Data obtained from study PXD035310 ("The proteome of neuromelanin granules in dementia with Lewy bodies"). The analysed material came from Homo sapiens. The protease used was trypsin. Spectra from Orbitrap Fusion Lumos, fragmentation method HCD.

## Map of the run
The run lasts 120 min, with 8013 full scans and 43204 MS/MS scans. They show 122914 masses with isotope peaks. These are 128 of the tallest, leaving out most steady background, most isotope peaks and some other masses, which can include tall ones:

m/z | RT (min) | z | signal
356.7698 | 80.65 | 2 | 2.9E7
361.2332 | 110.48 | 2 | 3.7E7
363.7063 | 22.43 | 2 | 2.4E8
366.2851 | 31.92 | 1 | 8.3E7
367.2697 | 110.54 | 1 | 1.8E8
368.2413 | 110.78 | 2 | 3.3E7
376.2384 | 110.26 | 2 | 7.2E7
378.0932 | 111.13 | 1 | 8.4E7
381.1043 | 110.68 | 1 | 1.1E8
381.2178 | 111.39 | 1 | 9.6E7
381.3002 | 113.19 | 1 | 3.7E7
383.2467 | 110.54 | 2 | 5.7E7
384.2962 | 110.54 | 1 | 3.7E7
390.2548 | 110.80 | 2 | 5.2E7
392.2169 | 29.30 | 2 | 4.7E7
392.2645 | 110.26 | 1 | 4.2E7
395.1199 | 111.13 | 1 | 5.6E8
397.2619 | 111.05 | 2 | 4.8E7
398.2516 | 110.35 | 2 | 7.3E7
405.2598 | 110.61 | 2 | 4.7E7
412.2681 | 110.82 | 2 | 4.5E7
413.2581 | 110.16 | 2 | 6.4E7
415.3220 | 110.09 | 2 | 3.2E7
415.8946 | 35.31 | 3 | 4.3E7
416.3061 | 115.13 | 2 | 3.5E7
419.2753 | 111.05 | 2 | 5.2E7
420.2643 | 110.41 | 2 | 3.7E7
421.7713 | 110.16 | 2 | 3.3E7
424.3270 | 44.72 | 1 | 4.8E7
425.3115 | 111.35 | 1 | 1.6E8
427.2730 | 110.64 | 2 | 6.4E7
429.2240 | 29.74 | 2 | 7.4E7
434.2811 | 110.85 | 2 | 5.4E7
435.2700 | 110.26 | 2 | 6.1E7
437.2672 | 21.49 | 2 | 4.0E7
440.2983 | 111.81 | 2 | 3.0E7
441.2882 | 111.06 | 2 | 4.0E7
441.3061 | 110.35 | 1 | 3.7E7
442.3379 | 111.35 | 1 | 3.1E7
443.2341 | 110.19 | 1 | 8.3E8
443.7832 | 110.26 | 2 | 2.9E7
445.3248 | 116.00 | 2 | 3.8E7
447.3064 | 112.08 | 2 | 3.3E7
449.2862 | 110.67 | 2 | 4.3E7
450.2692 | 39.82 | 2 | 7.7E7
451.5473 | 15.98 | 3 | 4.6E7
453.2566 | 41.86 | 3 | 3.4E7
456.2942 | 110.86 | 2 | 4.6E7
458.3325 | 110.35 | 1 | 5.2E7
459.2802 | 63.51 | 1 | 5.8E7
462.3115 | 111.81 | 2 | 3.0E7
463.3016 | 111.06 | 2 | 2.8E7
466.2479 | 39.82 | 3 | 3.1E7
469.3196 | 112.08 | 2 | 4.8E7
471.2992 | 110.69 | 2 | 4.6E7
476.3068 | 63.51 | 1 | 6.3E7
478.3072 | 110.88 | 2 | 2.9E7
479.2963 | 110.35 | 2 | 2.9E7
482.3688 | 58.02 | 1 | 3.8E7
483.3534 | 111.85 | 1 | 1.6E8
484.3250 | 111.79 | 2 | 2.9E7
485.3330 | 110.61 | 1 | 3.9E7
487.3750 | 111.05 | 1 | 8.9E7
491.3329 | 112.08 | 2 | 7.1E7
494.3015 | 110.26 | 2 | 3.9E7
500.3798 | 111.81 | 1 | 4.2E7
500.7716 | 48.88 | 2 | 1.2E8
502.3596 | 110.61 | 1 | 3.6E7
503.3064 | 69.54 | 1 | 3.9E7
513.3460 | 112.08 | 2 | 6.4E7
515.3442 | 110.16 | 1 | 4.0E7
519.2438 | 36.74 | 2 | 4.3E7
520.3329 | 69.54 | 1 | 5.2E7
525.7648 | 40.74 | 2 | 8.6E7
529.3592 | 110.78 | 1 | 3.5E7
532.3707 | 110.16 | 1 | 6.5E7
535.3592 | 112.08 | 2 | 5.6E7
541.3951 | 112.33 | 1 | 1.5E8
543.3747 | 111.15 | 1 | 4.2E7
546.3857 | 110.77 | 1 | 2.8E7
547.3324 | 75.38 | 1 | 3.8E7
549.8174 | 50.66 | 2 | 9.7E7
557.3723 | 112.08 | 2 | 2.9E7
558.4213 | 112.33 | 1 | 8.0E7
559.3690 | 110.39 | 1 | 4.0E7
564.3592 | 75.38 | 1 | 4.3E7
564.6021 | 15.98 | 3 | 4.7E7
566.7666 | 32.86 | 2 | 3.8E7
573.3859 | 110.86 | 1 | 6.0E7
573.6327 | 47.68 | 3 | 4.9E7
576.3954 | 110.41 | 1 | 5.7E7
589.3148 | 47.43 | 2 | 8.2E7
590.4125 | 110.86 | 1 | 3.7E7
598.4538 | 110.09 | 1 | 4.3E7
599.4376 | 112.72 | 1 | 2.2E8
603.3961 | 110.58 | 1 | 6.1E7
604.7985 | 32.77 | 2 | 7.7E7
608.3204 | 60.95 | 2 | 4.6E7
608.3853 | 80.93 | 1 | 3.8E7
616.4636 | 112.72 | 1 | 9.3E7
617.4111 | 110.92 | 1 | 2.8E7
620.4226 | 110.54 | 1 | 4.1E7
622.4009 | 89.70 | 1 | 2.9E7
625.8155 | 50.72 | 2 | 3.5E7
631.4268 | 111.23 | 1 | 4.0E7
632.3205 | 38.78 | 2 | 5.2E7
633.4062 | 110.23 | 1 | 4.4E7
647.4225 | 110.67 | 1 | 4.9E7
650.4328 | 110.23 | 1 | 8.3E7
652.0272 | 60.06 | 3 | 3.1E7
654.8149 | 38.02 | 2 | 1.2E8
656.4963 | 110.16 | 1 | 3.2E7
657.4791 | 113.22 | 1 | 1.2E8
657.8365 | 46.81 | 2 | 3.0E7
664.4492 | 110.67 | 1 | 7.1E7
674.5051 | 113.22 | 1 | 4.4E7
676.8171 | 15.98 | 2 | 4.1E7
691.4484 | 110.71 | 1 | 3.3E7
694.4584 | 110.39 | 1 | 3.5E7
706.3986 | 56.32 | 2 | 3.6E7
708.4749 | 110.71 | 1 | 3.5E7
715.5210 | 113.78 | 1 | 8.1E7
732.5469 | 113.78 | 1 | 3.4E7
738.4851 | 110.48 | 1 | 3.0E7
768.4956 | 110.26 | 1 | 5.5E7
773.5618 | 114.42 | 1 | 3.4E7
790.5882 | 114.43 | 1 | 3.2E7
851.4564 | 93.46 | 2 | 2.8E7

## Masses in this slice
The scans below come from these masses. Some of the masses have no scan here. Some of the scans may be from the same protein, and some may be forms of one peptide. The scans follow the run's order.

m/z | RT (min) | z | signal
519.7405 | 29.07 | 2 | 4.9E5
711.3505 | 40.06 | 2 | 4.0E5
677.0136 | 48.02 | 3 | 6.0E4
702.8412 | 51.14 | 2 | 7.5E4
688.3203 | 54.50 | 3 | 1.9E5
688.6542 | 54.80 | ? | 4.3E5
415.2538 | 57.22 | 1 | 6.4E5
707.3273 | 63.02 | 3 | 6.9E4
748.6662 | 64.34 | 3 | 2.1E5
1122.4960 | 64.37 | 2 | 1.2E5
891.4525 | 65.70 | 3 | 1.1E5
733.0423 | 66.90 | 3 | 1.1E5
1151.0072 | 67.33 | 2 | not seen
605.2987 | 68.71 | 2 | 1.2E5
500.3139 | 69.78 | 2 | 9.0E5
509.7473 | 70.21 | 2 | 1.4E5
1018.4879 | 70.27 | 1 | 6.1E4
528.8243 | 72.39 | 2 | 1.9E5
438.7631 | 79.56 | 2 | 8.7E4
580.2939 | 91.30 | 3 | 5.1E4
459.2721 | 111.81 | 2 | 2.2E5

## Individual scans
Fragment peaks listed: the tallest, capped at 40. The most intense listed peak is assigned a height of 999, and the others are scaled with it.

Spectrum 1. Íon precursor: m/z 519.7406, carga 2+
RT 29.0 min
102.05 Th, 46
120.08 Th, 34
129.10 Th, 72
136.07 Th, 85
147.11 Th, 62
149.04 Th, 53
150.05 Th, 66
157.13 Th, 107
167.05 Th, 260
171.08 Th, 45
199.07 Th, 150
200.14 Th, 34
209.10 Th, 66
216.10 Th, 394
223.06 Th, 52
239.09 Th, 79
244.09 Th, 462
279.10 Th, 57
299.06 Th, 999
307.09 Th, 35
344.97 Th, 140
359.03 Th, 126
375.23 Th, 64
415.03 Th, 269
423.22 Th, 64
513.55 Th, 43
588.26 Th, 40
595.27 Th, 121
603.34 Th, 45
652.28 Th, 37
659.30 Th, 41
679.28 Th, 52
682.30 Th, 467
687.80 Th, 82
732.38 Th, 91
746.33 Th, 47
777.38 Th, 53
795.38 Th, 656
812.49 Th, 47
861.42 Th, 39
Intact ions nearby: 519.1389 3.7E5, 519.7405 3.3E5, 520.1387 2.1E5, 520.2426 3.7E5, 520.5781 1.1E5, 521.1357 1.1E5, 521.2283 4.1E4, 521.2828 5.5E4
Rank 1: (+57.02)-GELSGDFEK
Assignment confidence: low
Next best: GE(+57.02)LSGDFEK (very low)
Same sequence; the site is what is uncertain.
Interpreted peaks (top candidate):
147.11  y1
423.22  y3
595.27  y5
682.30  y6
795.38  y7
244.09  b2
129.10  y1-H2O
777.38  y7-H2O
216.10  a2
102.05  immonium E
120.08  immonium F

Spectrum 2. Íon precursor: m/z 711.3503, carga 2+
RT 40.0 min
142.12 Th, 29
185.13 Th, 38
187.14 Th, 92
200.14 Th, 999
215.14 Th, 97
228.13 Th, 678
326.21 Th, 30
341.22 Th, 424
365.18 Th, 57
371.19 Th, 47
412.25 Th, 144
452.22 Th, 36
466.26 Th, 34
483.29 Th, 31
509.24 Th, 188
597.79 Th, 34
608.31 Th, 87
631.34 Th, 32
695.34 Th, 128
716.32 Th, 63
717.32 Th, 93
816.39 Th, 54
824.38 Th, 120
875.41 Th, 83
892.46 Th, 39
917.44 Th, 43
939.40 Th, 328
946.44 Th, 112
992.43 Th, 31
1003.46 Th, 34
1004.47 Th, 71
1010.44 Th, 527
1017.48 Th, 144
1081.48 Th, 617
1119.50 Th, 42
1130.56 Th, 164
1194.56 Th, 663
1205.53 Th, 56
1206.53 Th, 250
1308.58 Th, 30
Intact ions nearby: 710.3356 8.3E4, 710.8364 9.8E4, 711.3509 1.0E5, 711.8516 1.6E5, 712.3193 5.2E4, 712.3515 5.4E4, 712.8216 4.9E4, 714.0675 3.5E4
Rank 1: (+57.02)-GILAADESVGSM(+15.99)AK
Assignment confidence: moderate
Interpreted peaks:
365.18  y3
452.22  y4
509.24  y5
608.31  y6
695.34  y7
824.38  y8
939.40  y9
1010.44  y10
1081.48  y11
1194.56  y12
597.79  y12²⁺
228.13  b2
341.22  b3
412.25  b4
483.29  b5
631.34  y7-CH4SO
875.41  y9-CH4SO
946.44  y10-CH4SO
992.43  y10-H2O
1017.48  y11-CH4SO
1130.56  y12-CH4SO
200.14  a2
185.13  LA internal
371.19  LAAD internal

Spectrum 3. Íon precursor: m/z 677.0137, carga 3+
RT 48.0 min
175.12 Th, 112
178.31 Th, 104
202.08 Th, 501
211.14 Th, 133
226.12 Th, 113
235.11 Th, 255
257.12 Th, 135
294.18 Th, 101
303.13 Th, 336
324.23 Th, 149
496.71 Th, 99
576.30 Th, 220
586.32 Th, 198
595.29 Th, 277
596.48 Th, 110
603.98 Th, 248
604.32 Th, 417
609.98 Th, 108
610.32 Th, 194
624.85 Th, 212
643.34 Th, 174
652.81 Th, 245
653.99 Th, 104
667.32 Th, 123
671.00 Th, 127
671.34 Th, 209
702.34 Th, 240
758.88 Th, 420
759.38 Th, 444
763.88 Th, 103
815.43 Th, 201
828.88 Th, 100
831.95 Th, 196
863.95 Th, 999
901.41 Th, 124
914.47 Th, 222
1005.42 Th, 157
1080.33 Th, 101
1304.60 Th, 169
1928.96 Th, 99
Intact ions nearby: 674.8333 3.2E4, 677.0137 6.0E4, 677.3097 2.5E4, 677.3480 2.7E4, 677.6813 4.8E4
Rank 1: SNTPILVDGK(+57.02)DVM(+15.99)PEVNK
Assignment confidence: very low
Next best: SNTPILVDGKD(+57.02)VM(+15.99)PEVNK (very low); SNTPILVDGKDVM(+15.99)PE(+57.02)VNK (very low)
Same sequence; the site is what is uncertain.
Interpreted peaks (top candidate):
586.32  y5
595.29  y10²⁺
1304.60  y11
652.81  y11²⁺
702.34  y12²⁺
758.88  y13²⁺
815.43  y14²⁺
863.95  y15²⁺
576.30  y15³⁺
914.47  y16²⁺
609.98  y16³⁺
202.08  b2
303.13  b3
831.95  y15-CH4SO²⁺
671.00  parent-H2O³⁺
211.14  PI internal
324.23  PIL internal
610.32  y16³⁺ M+1
671.34  parent-H2O³⁺ M+1
759.38  y13²⁺ M+1

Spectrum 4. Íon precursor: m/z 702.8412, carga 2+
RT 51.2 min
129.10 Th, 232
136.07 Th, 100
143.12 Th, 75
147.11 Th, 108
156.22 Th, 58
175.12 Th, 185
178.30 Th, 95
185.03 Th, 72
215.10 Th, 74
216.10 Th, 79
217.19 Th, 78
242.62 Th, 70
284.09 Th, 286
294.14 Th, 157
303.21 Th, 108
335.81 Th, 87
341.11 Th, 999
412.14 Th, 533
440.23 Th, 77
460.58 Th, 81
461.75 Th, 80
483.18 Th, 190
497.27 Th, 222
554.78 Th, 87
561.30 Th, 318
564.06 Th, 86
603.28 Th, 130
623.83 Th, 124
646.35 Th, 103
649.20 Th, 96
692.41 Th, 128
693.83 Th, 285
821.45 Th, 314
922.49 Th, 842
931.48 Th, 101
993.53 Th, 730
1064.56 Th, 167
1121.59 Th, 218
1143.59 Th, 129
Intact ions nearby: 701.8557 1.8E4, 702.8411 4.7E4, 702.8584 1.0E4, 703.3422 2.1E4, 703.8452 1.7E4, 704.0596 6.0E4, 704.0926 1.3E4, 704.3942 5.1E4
Rank 1: DN(-17.03)AGAATEEFIKR
Assignment confidence: moderate
Interpreted peaks:
175.12  y1
303.21  y2
692.41  y5
821.45  y6
922.49  y7
461.75  y7²⁺
993.53  y8
497.27  y8²⁺
1064.56  y9
1121.59  y10
561.30  y10²⁺
284.09  b3
341.11  b4
412.14  b5
483.18  b6
693.83  parent-H2O²⁺

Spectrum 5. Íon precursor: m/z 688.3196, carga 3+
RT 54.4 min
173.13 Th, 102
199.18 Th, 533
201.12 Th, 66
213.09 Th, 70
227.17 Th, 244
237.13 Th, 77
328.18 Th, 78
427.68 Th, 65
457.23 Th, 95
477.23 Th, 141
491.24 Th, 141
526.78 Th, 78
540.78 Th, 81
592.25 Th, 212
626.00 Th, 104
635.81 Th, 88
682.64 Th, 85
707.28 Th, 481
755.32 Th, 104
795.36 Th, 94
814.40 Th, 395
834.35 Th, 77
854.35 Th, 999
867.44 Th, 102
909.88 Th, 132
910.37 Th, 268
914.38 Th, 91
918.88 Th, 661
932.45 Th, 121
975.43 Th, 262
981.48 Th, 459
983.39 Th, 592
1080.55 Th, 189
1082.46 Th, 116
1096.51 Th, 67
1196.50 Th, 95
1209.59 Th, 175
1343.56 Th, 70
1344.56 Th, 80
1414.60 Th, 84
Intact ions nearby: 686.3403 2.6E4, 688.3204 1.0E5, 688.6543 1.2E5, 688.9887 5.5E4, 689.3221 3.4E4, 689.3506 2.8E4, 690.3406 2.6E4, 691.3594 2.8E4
Rank 1: ILNNGHAFNVEFDDSQDK
Assignment confidence: very high
Interpreted peaks:
477.23  y4
592.25  y5
707.28  y6
854.35  y7
427.68  y7²⁺
983.39  y8
1082.46  y9
1196.50  y10
1343.56  y11
1414.60  y12
918.88  y16²⁺
975.43  y17²⁺
227.17  b2
867.44  b8
981.48  b9
491.24  b9²⁺
1080.55  b10
540.78  b10²⁺
1209.59  b11
909.88  y16-H2O²⁺
910.37  y16-NH3²⁺
199.18  a2
682.64  parent-NH3³⁺
1344.56  y11 M+1

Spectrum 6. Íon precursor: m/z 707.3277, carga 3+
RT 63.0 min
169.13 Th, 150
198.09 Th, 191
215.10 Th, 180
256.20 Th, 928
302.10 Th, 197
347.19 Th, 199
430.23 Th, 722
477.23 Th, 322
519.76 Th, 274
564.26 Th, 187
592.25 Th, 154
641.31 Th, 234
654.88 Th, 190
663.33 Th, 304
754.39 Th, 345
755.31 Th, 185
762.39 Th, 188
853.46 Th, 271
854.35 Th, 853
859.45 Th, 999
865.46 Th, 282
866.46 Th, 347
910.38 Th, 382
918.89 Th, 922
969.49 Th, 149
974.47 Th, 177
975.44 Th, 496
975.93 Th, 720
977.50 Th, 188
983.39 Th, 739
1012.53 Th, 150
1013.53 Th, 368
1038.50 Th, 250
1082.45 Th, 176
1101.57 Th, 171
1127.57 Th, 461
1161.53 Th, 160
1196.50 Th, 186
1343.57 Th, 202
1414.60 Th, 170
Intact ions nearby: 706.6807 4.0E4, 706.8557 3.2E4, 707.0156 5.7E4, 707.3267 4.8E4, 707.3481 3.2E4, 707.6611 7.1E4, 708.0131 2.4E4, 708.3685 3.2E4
Compared with scan 5, this peptide measures about 57.02 Da heavier. Shared peaks include scan 5's y7, y8, y9, y10, y11, y12, y16²⁺ and y17²⁺. Shifted by that mass, divided by the ion's charge: that scan's b9 to 1038.50, b9²⁺ to 519.76.
Rank 1: (+57.02)-ILNNGHAFNVEFDDSQDK
Assignment confidence: moderate
Interpreted peaks:
477.23  y4
592.25  y5
854.35  y7
983.39  y8
1082.45  y9
1196.50  y10
1343.57  y11
1414.60  y12
918.89  y16²⁺
975.44  y17²⁺
1038.50  b9
519.76  b9²⁺
910.38  y16-NH3²⁺
256.20  a2
975.93  y17²⁺ M+1

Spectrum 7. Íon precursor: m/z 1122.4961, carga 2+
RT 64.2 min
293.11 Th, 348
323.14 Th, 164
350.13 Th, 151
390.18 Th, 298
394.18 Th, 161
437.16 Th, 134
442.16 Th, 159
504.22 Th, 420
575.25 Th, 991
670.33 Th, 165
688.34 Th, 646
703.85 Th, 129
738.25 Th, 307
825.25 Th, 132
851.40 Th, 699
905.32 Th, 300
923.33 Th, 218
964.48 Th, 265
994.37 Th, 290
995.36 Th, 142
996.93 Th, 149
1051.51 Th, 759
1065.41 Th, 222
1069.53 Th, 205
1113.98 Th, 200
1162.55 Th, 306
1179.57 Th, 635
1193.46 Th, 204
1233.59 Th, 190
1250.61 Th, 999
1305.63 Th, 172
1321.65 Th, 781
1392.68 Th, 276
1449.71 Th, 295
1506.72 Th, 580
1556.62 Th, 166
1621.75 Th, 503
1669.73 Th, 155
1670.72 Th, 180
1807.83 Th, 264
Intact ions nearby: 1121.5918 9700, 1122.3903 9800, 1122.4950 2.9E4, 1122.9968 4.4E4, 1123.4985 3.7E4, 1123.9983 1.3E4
Rank 1: YEGSGEDGGAAAQSLYIANHAY
Assignment confidence: very high
Interpreted peaks:
390.18  y3
504.22  y4
575.25  y5
688.34  y6
851.40  y7
964.48  y8
1051.51  y9
1179.57  y10
1250.61  y11
1321.65  y12
1392.68  y13
1449.71  y14
1506.72  y15
1621.75  y16
1807.83  y18
293.11  b2
350.13  b3
437.16  b4
738.25  b7
923.33  b10
994.37  b11
1065.41  b12
1193.46  b13
1669.73  b17
1162.55  y10-NH3
1233.59  y11-NH3
905.32  b10-H2O
1113.98  parent-NH3²⁺
323.14  ANH internal
394.18  ANHA internal

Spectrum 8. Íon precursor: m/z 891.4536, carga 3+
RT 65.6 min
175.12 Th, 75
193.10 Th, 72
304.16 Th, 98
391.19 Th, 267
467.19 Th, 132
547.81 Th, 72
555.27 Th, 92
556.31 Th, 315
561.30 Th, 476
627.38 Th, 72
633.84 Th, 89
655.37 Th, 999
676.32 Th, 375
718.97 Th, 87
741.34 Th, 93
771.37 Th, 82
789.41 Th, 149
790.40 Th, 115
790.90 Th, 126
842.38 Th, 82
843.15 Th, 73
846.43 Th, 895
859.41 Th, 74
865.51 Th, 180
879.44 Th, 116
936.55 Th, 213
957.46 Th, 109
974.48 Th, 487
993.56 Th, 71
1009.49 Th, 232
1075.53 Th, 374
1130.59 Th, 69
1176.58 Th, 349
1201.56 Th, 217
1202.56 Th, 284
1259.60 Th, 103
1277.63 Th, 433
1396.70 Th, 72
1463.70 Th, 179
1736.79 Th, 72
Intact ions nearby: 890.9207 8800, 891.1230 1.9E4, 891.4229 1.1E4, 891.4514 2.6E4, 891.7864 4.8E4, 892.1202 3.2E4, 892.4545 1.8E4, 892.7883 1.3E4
Rank 1: (+57.02)-VDKGVVPLAGTDGETTTQGLDGLSER
Assignment confidence: moderate
Interpreted peaks:
175.12  y1
304.16  y2
391.19  y3
561.30  y5
676.32  y6
789.41  y7
846.43  y8
974.48  y9
1075.53  y10
1176.58  y11
1277.63  y12
1463.70  y14
1736.79  y17
1009.49  y20²⁺
556.31  b5
655.37  b6
865.51  b8
936.55  b9
993.56  b10
547.81  b11²⁺
633.84  b13²⁺
957.46  y9-NH3
790.40  b16-H2O²⁺
627.38  a6
555.27  PLAGTD internal
790.90  b16-H2O²⁺ M+1

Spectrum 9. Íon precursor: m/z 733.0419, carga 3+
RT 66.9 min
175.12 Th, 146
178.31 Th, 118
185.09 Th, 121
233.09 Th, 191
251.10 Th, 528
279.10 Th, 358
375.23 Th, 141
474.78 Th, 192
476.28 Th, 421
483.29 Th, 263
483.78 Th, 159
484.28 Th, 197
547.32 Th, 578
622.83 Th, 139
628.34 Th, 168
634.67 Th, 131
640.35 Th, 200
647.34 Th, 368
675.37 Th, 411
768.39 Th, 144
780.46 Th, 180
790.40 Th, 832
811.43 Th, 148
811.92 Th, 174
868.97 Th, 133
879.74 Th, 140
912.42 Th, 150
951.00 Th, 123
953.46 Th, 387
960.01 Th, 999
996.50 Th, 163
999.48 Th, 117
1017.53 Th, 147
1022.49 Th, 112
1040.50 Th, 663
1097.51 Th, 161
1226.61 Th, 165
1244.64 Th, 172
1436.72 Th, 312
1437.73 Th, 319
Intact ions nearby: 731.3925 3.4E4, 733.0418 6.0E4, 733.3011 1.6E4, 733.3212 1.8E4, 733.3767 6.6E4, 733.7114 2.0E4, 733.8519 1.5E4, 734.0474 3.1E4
Rank 1: YDPSLK(+57.02)PLSVSYDQATSLR
Assignment confidence: high
Interpreted peaks:
175.12  y1
375.23  y3
476.28  y4
547.32  y5
675.37  y6
790.40  y7
953.46  y8
1040.50  y9
1436.72  y13
811.43  y14²⁺
960.01  y17²⁺
640.35  y17³⁺
1017.53  y18²⁺
279.10  b2
1244.64  b11
622.83  b11²⁺
1022.49  y9-H2O
951.00  y17-H2O²⁺
251.10  a2
185.09  PS internal
483.29  PSLK(+57.02) internal
647.34  PLSVSY internal
811.92  y14²⁺ M+1
1437.73  y13 M+1

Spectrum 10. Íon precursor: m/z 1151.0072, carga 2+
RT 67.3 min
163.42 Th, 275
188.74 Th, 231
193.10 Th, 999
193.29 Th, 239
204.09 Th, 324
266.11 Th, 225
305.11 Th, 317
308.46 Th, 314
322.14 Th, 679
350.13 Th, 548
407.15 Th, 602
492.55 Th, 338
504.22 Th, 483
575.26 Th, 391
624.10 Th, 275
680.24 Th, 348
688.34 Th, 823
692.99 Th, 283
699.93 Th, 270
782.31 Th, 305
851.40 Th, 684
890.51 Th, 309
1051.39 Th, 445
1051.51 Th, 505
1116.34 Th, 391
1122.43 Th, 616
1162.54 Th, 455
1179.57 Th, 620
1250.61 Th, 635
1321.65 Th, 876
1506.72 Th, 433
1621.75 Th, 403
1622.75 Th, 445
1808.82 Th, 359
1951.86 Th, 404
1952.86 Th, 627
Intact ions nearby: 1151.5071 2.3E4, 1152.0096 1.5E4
Compared with scan 7, this peptide measures about 57.02 Da heavier. Recurring here: scan 7's y6, y7, y9, y10, y11, y12, y15 and y16. Moved by the same mass: that scan's b2 to 350.13, b3 to 407.15, b11 to 1051.39, b12 to 1122.43.
Rank 1: (+57.02)-YEGSGEDGGAAAQSLYIANHAY
Assignment confidence: moderate
Next best: YE(+57.02)GSGEDGGAAAQSLYIANHAY (very low)
Same sequence; the site is what is uncertain.
Interpreted peaks (top candidate):
504.22  y4
575.26  y5
688.34  y6
851.40  y7
1051.51  y9
1179.57  y10
1250.61  y11
1321.65  y12
1506.72  y15
1621.75  y16
1951.86  y20
350.13  b2
407.15  b3
680.24  b6
1051.39  b11
1122.43  b12
1162.54  y10-NH3
193.10  a1
322.14  a2
1622.75  y16 M+1
1952.86  y20 M+1

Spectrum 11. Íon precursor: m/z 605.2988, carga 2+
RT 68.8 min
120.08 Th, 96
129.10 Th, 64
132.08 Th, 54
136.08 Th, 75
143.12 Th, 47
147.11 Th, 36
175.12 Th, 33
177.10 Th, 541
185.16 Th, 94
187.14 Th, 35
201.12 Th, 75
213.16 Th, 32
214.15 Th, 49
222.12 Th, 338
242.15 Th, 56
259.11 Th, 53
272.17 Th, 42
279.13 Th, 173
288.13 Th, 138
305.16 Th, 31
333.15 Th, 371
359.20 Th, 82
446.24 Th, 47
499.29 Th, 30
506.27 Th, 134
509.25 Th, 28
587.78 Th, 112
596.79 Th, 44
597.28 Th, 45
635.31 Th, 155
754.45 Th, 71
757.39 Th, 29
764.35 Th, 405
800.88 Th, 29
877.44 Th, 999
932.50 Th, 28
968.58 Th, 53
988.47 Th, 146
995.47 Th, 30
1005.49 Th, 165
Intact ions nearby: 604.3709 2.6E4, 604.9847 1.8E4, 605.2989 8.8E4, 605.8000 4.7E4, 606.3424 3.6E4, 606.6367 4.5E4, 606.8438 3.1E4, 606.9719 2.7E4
Rank 1: (+57.02)-FQLEEFSPR
Assignment confidence: high
Interpreted peaks:
175.12  y1
272.17  y2
359.20  y3
506.27  y4
635.31  y5
764.35  y6
877.44  y7
1005.49  y8
333.15  b2
446.24  b3
988.47  y8-NH3
177.10  a1
305.16  a2
214.15  QL-CO internal
242.15  QL internal
120.08  immonium F

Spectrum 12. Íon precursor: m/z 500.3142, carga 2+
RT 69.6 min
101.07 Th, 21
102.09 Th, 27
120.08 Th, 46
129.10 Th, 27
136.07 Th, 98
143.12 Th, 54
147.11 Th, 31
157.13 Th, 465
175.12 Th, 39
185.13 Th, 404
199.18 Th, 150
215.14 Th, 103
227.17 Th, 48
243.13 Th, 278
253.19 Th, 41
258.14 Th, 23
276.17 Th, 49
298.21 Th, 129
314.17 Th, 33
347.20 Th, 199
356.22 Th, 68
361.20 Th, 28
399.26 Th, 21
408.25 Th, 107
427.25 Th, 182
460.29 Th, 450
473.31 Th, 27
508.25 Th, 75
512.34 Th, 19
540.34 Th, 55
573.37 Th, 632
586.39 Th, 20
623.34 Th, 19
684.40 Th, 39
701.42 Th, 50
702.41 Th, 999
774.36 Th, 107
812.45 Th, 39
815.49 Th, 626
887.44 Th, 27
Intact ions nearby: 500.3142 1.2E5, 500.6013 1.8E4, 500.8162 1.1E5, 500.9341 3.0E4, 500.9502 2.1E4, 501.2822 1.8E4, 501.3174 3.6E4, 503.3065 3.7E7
Rank 1: ALIEILATR
Assignment confidence: very high
Interpreted peaks:
175.12  y1
276.17  y2
347.20  y3
460.29  y4
573.37  y5
702.41  y6
815.49  y7
408.25  y7²⁺
185.13  b2
298.21  b3
427.25  b4
540.34  b5
684.40  y6-H2O
157.13  a2
399.26  a4
512.34  a5
199.18  LI-CO internal
215.14  IE-CO internal
227.17  LI internal
243.13  IE internal
356.22  LIE internal
Further peaks fit a co-eluting peptide: HLQEYQDLLNVK (3+), giving y1 147.11, y4 473.31, b4 508.25, y5 586.39, y6 701.42

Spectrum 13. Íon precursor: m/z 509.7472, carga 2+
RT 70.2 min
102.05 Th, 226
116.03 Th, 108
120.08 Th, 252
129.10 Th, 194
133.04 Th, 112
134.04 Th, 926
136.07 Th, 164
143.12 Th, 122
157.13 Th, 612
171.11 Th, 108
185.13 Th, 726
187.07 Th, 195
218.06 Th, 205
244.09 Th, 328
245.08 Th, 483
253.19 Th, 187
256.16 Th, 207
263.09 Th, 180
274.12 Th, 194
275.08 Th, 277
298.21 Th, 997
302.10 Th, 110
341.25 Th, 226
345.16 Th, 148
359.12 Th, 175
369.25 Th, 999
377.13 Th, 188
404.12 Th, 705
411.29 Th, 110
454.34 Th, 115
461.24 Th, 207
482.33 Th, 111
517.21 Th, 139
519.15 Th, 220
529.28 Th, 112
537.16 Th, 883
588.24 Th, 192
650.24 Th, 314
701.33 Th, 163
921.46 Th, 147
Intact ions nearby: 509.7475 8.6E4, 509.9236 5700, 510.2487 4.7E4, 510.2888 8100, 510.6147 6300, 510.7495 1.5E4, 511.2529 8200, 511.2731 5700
Rank 1: ALLALC(+57.02)GGED
Assignment confidence: very high
Interpreted peaks:
134.04  y1
263.09  y2
377.13  y4
537.16  y5
650.24  y6
185.13  b2
298.21  b3
369.25  b4
482.33  b5
116.03  y1-H2O
245.08  y2-H2O
302.10  y3-H2O
359.12  y4-H2O
519.15  y5-H2O
157.13  a2
341.25  a4
454.34  a5
187.07  GE internal
218.06  C(+57.02)G internal
244.09  GGE internal
274.12  LC(+57.02) internal
275.08  C(+57.02)GG internal
345.16  ALC(+57.02) internal
404.12  C(+57.02)GGE internal
411.29  LLAL internal
102.05  immonium E
133.04  immonium C(cam)

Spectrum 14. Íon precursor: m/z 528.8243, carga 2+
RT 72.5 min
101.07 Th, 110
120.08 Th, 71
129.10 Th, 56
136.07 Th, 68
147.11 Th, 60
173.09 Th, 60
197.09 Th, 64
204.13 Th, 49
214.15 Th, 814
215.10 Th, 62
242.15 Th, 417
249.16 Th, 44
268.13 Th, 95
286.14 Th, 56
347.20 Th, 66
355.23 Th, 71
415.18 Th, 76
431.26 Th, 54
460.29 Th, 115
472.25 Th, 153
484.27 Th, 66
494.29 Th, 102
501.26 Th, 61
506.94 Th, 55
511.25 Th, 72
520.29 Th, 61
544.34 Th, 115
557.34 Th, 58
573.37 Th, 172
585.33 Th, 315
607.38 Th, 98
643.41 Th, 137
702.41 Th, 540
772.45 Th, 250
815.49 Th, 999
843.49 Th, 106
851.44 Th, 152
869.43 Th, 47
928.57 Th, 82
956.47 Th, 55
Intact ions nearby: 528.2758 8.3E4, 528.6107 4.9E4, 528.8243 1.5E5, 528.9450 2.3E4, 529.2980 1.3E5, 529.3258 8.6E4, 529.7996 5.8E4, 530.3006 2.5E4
Against scan 12, the neutral mass is about 57.02 Da heavier. Shared peaks include scan 12's y3, y4, y5, y6 and y7. Moved by the same mass: scan 12's b2 to 242.15, b3 to 355.23, b4 to 484.27.
Rank 1: (+57.02)-ALIEILATR
Assignment confidence: high
Interpreted peaks:
347.20  y3
460.29  y4
573.37  y5
702.41  y6
815.49  y7
928.57  y8
242.15  b2
355.23  b3
484.27  b4
101.07  a1
214.15  a2
173.09  AT internal

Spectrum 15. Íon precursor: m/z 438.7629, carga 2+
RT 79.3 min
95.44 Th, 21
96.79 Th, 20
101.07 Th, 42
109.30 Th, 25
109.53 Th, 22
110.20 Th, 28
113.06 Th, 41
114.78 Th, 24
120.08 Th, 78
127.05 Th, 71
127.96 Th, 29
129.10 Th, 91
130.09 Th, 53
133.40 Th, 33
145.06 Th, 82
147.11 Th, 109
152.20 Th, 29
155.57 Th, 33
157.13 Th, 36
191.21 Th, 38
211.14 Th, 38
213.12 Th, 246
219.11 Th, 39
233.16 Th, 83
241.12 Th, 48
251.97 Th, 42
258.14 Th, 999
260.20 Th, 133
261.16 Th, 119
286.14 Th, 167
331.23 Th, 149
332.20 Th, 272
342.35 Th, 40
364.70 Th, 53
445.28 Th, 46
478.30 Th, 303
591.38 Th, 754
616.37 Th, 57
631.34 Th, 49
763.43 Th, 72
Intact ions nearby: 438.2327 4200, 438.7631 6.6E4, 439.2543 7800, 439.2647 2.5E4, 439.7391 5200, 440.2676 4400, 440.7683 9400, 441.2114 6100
Rank 1: DGIIFALK
Assignment confidence: very high
Interpreted peaks:
147.11  y1
260.20  y2
331.23  y3
478.30  y4
591.38  y5
286.14  b3
129.10  y1-H2O
130.09  y1-NH3
145.06  a2
258.14  a3
219.11  FA internal
233.16  IF-CO internal
261.16  IF internal
332.20  IFA internal
445.28  IIFA internal
120.08  immonium F

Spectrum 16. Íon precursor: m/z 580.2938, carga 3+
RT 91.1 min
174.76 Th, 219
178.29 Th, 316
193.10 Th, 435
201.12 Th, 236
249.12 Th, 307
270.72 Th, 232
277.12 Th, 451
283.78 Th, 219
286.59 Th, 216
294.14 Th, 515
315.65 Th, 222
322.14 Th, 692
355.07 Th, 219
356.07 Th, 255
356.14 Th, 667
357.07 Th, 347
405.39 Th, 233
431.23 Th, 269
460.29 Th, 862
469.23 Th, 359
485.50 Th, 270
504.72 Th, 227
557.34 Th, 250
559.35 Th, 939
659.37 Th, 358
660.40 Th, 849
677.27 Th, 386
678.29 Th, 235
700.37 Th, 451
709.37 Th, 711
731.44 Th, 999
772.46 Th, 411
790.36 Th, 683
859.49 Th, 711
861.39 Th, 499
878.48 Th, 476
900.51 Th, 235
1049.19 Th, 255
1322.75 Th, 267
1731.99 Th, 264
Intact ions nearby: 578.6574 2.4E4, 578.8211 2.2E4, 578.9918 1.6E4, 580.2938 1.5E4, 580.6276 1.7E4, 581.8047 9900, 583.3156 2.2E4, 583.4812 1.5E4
Rank 1: (+57.02)-YTPEEIAM(+15.99)ATVTALR
Assignment confidence: moderate
Interpreted peaks:
460.29  y4
559.35  y5
660.40  y6
731.44  y7
878.48  y8
709.37  y13²⁺
322.14  b2
677.27  b5
790.36  b6
861.39  b7
431.23  y8-NH3²⁺
700.37  y13-H2O²⁺
193.10  a1
294.14  a2
201.12  TV internal
356.14  PEE internal
469.23  PEEI internal

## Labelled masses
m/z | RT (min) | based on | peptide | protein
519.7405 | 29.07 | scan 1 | (+57.02)-GELSGDFEK (uncertain) | ANXA6, if the peptide is right
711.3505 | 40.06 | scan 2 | (+57.02)-GILAADESVGSM(+15.99)AK (uncertain) | ALDOC, if the peptide is right
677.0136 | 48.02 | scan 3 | SNTPILVDGK(+57.02)DVM(+15.99)PEVNK (only a guess) | GPI, if the peptide is right
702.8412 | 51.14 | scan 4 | DN(-17.03)AGAATEEFIKR (uncertain) | ALDOC, if the peptide is right
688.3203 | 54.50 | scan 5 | ILNNGHAFNVEFDDSQDK | CA2
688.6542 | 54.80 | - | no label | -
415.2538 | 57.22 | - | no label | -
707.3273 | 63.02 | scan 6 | (+57.02)-ILNNGHAFNVEFDDSQDK (uncertain) | CA2, if the peptide is right
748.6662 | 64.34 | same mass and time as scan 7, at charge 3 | YEGSGEDGGAAAQSLYIANHAY | ALDOC
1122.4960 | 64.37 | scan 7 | YEGSGEDGGAAAQSLYIANHAY | ALDOC
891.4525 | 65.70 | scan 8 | (+57.02)-VDKGVVPLAGTDGETTTQGLDGLSER (uncertain) | ALDOC, if the peptide is right
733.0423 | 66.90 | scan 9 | YDPSLK(+57.02)PLSVSYDQATSLR | CA2
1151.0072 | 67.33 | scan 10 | (+57.02)-YEGSGEDGGAAAQSLYIANHAY (uncertain) | ALDOC, if the peptide is right
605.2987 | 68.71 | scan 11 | (+57.02)-FQLEEFSPR | CADM4
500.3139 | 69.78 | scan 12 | ALIEILATR | ANXA6
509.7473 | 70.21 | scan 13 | ALLALC(+57.02)GGED | ANXA6
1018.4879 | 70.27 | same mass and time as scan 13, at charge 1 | ALLALC(+57.02)GGED | ANXA6
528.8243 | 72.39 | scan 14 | (+57.02)-ALIEILATR | ANXA6
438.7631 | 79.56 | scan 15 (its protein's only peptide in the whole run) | DGIIFALK | ZRANB3 (rests on one peptide)
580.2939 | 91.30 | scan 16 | (+57.02)-YTPEEIAM(+15.99)ATVTALR (uncertain) | ALDOC, if the peptide is right
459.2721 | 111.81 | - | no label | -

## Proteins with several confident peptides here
- Scans 5 and 9: 2 peptides of Carbonic anhydrase 2 (CA2, P00918). These scans cover residues 40-76 of its 260 residues. Scan 6 may belong here too.
- Scans 12, 13 and 14: 2 peptides of Annexin A6 (ANXA6, P08133). These scans cover residues 457-465 and 664-673 of its 673 residues. Scan 1 may belong here too.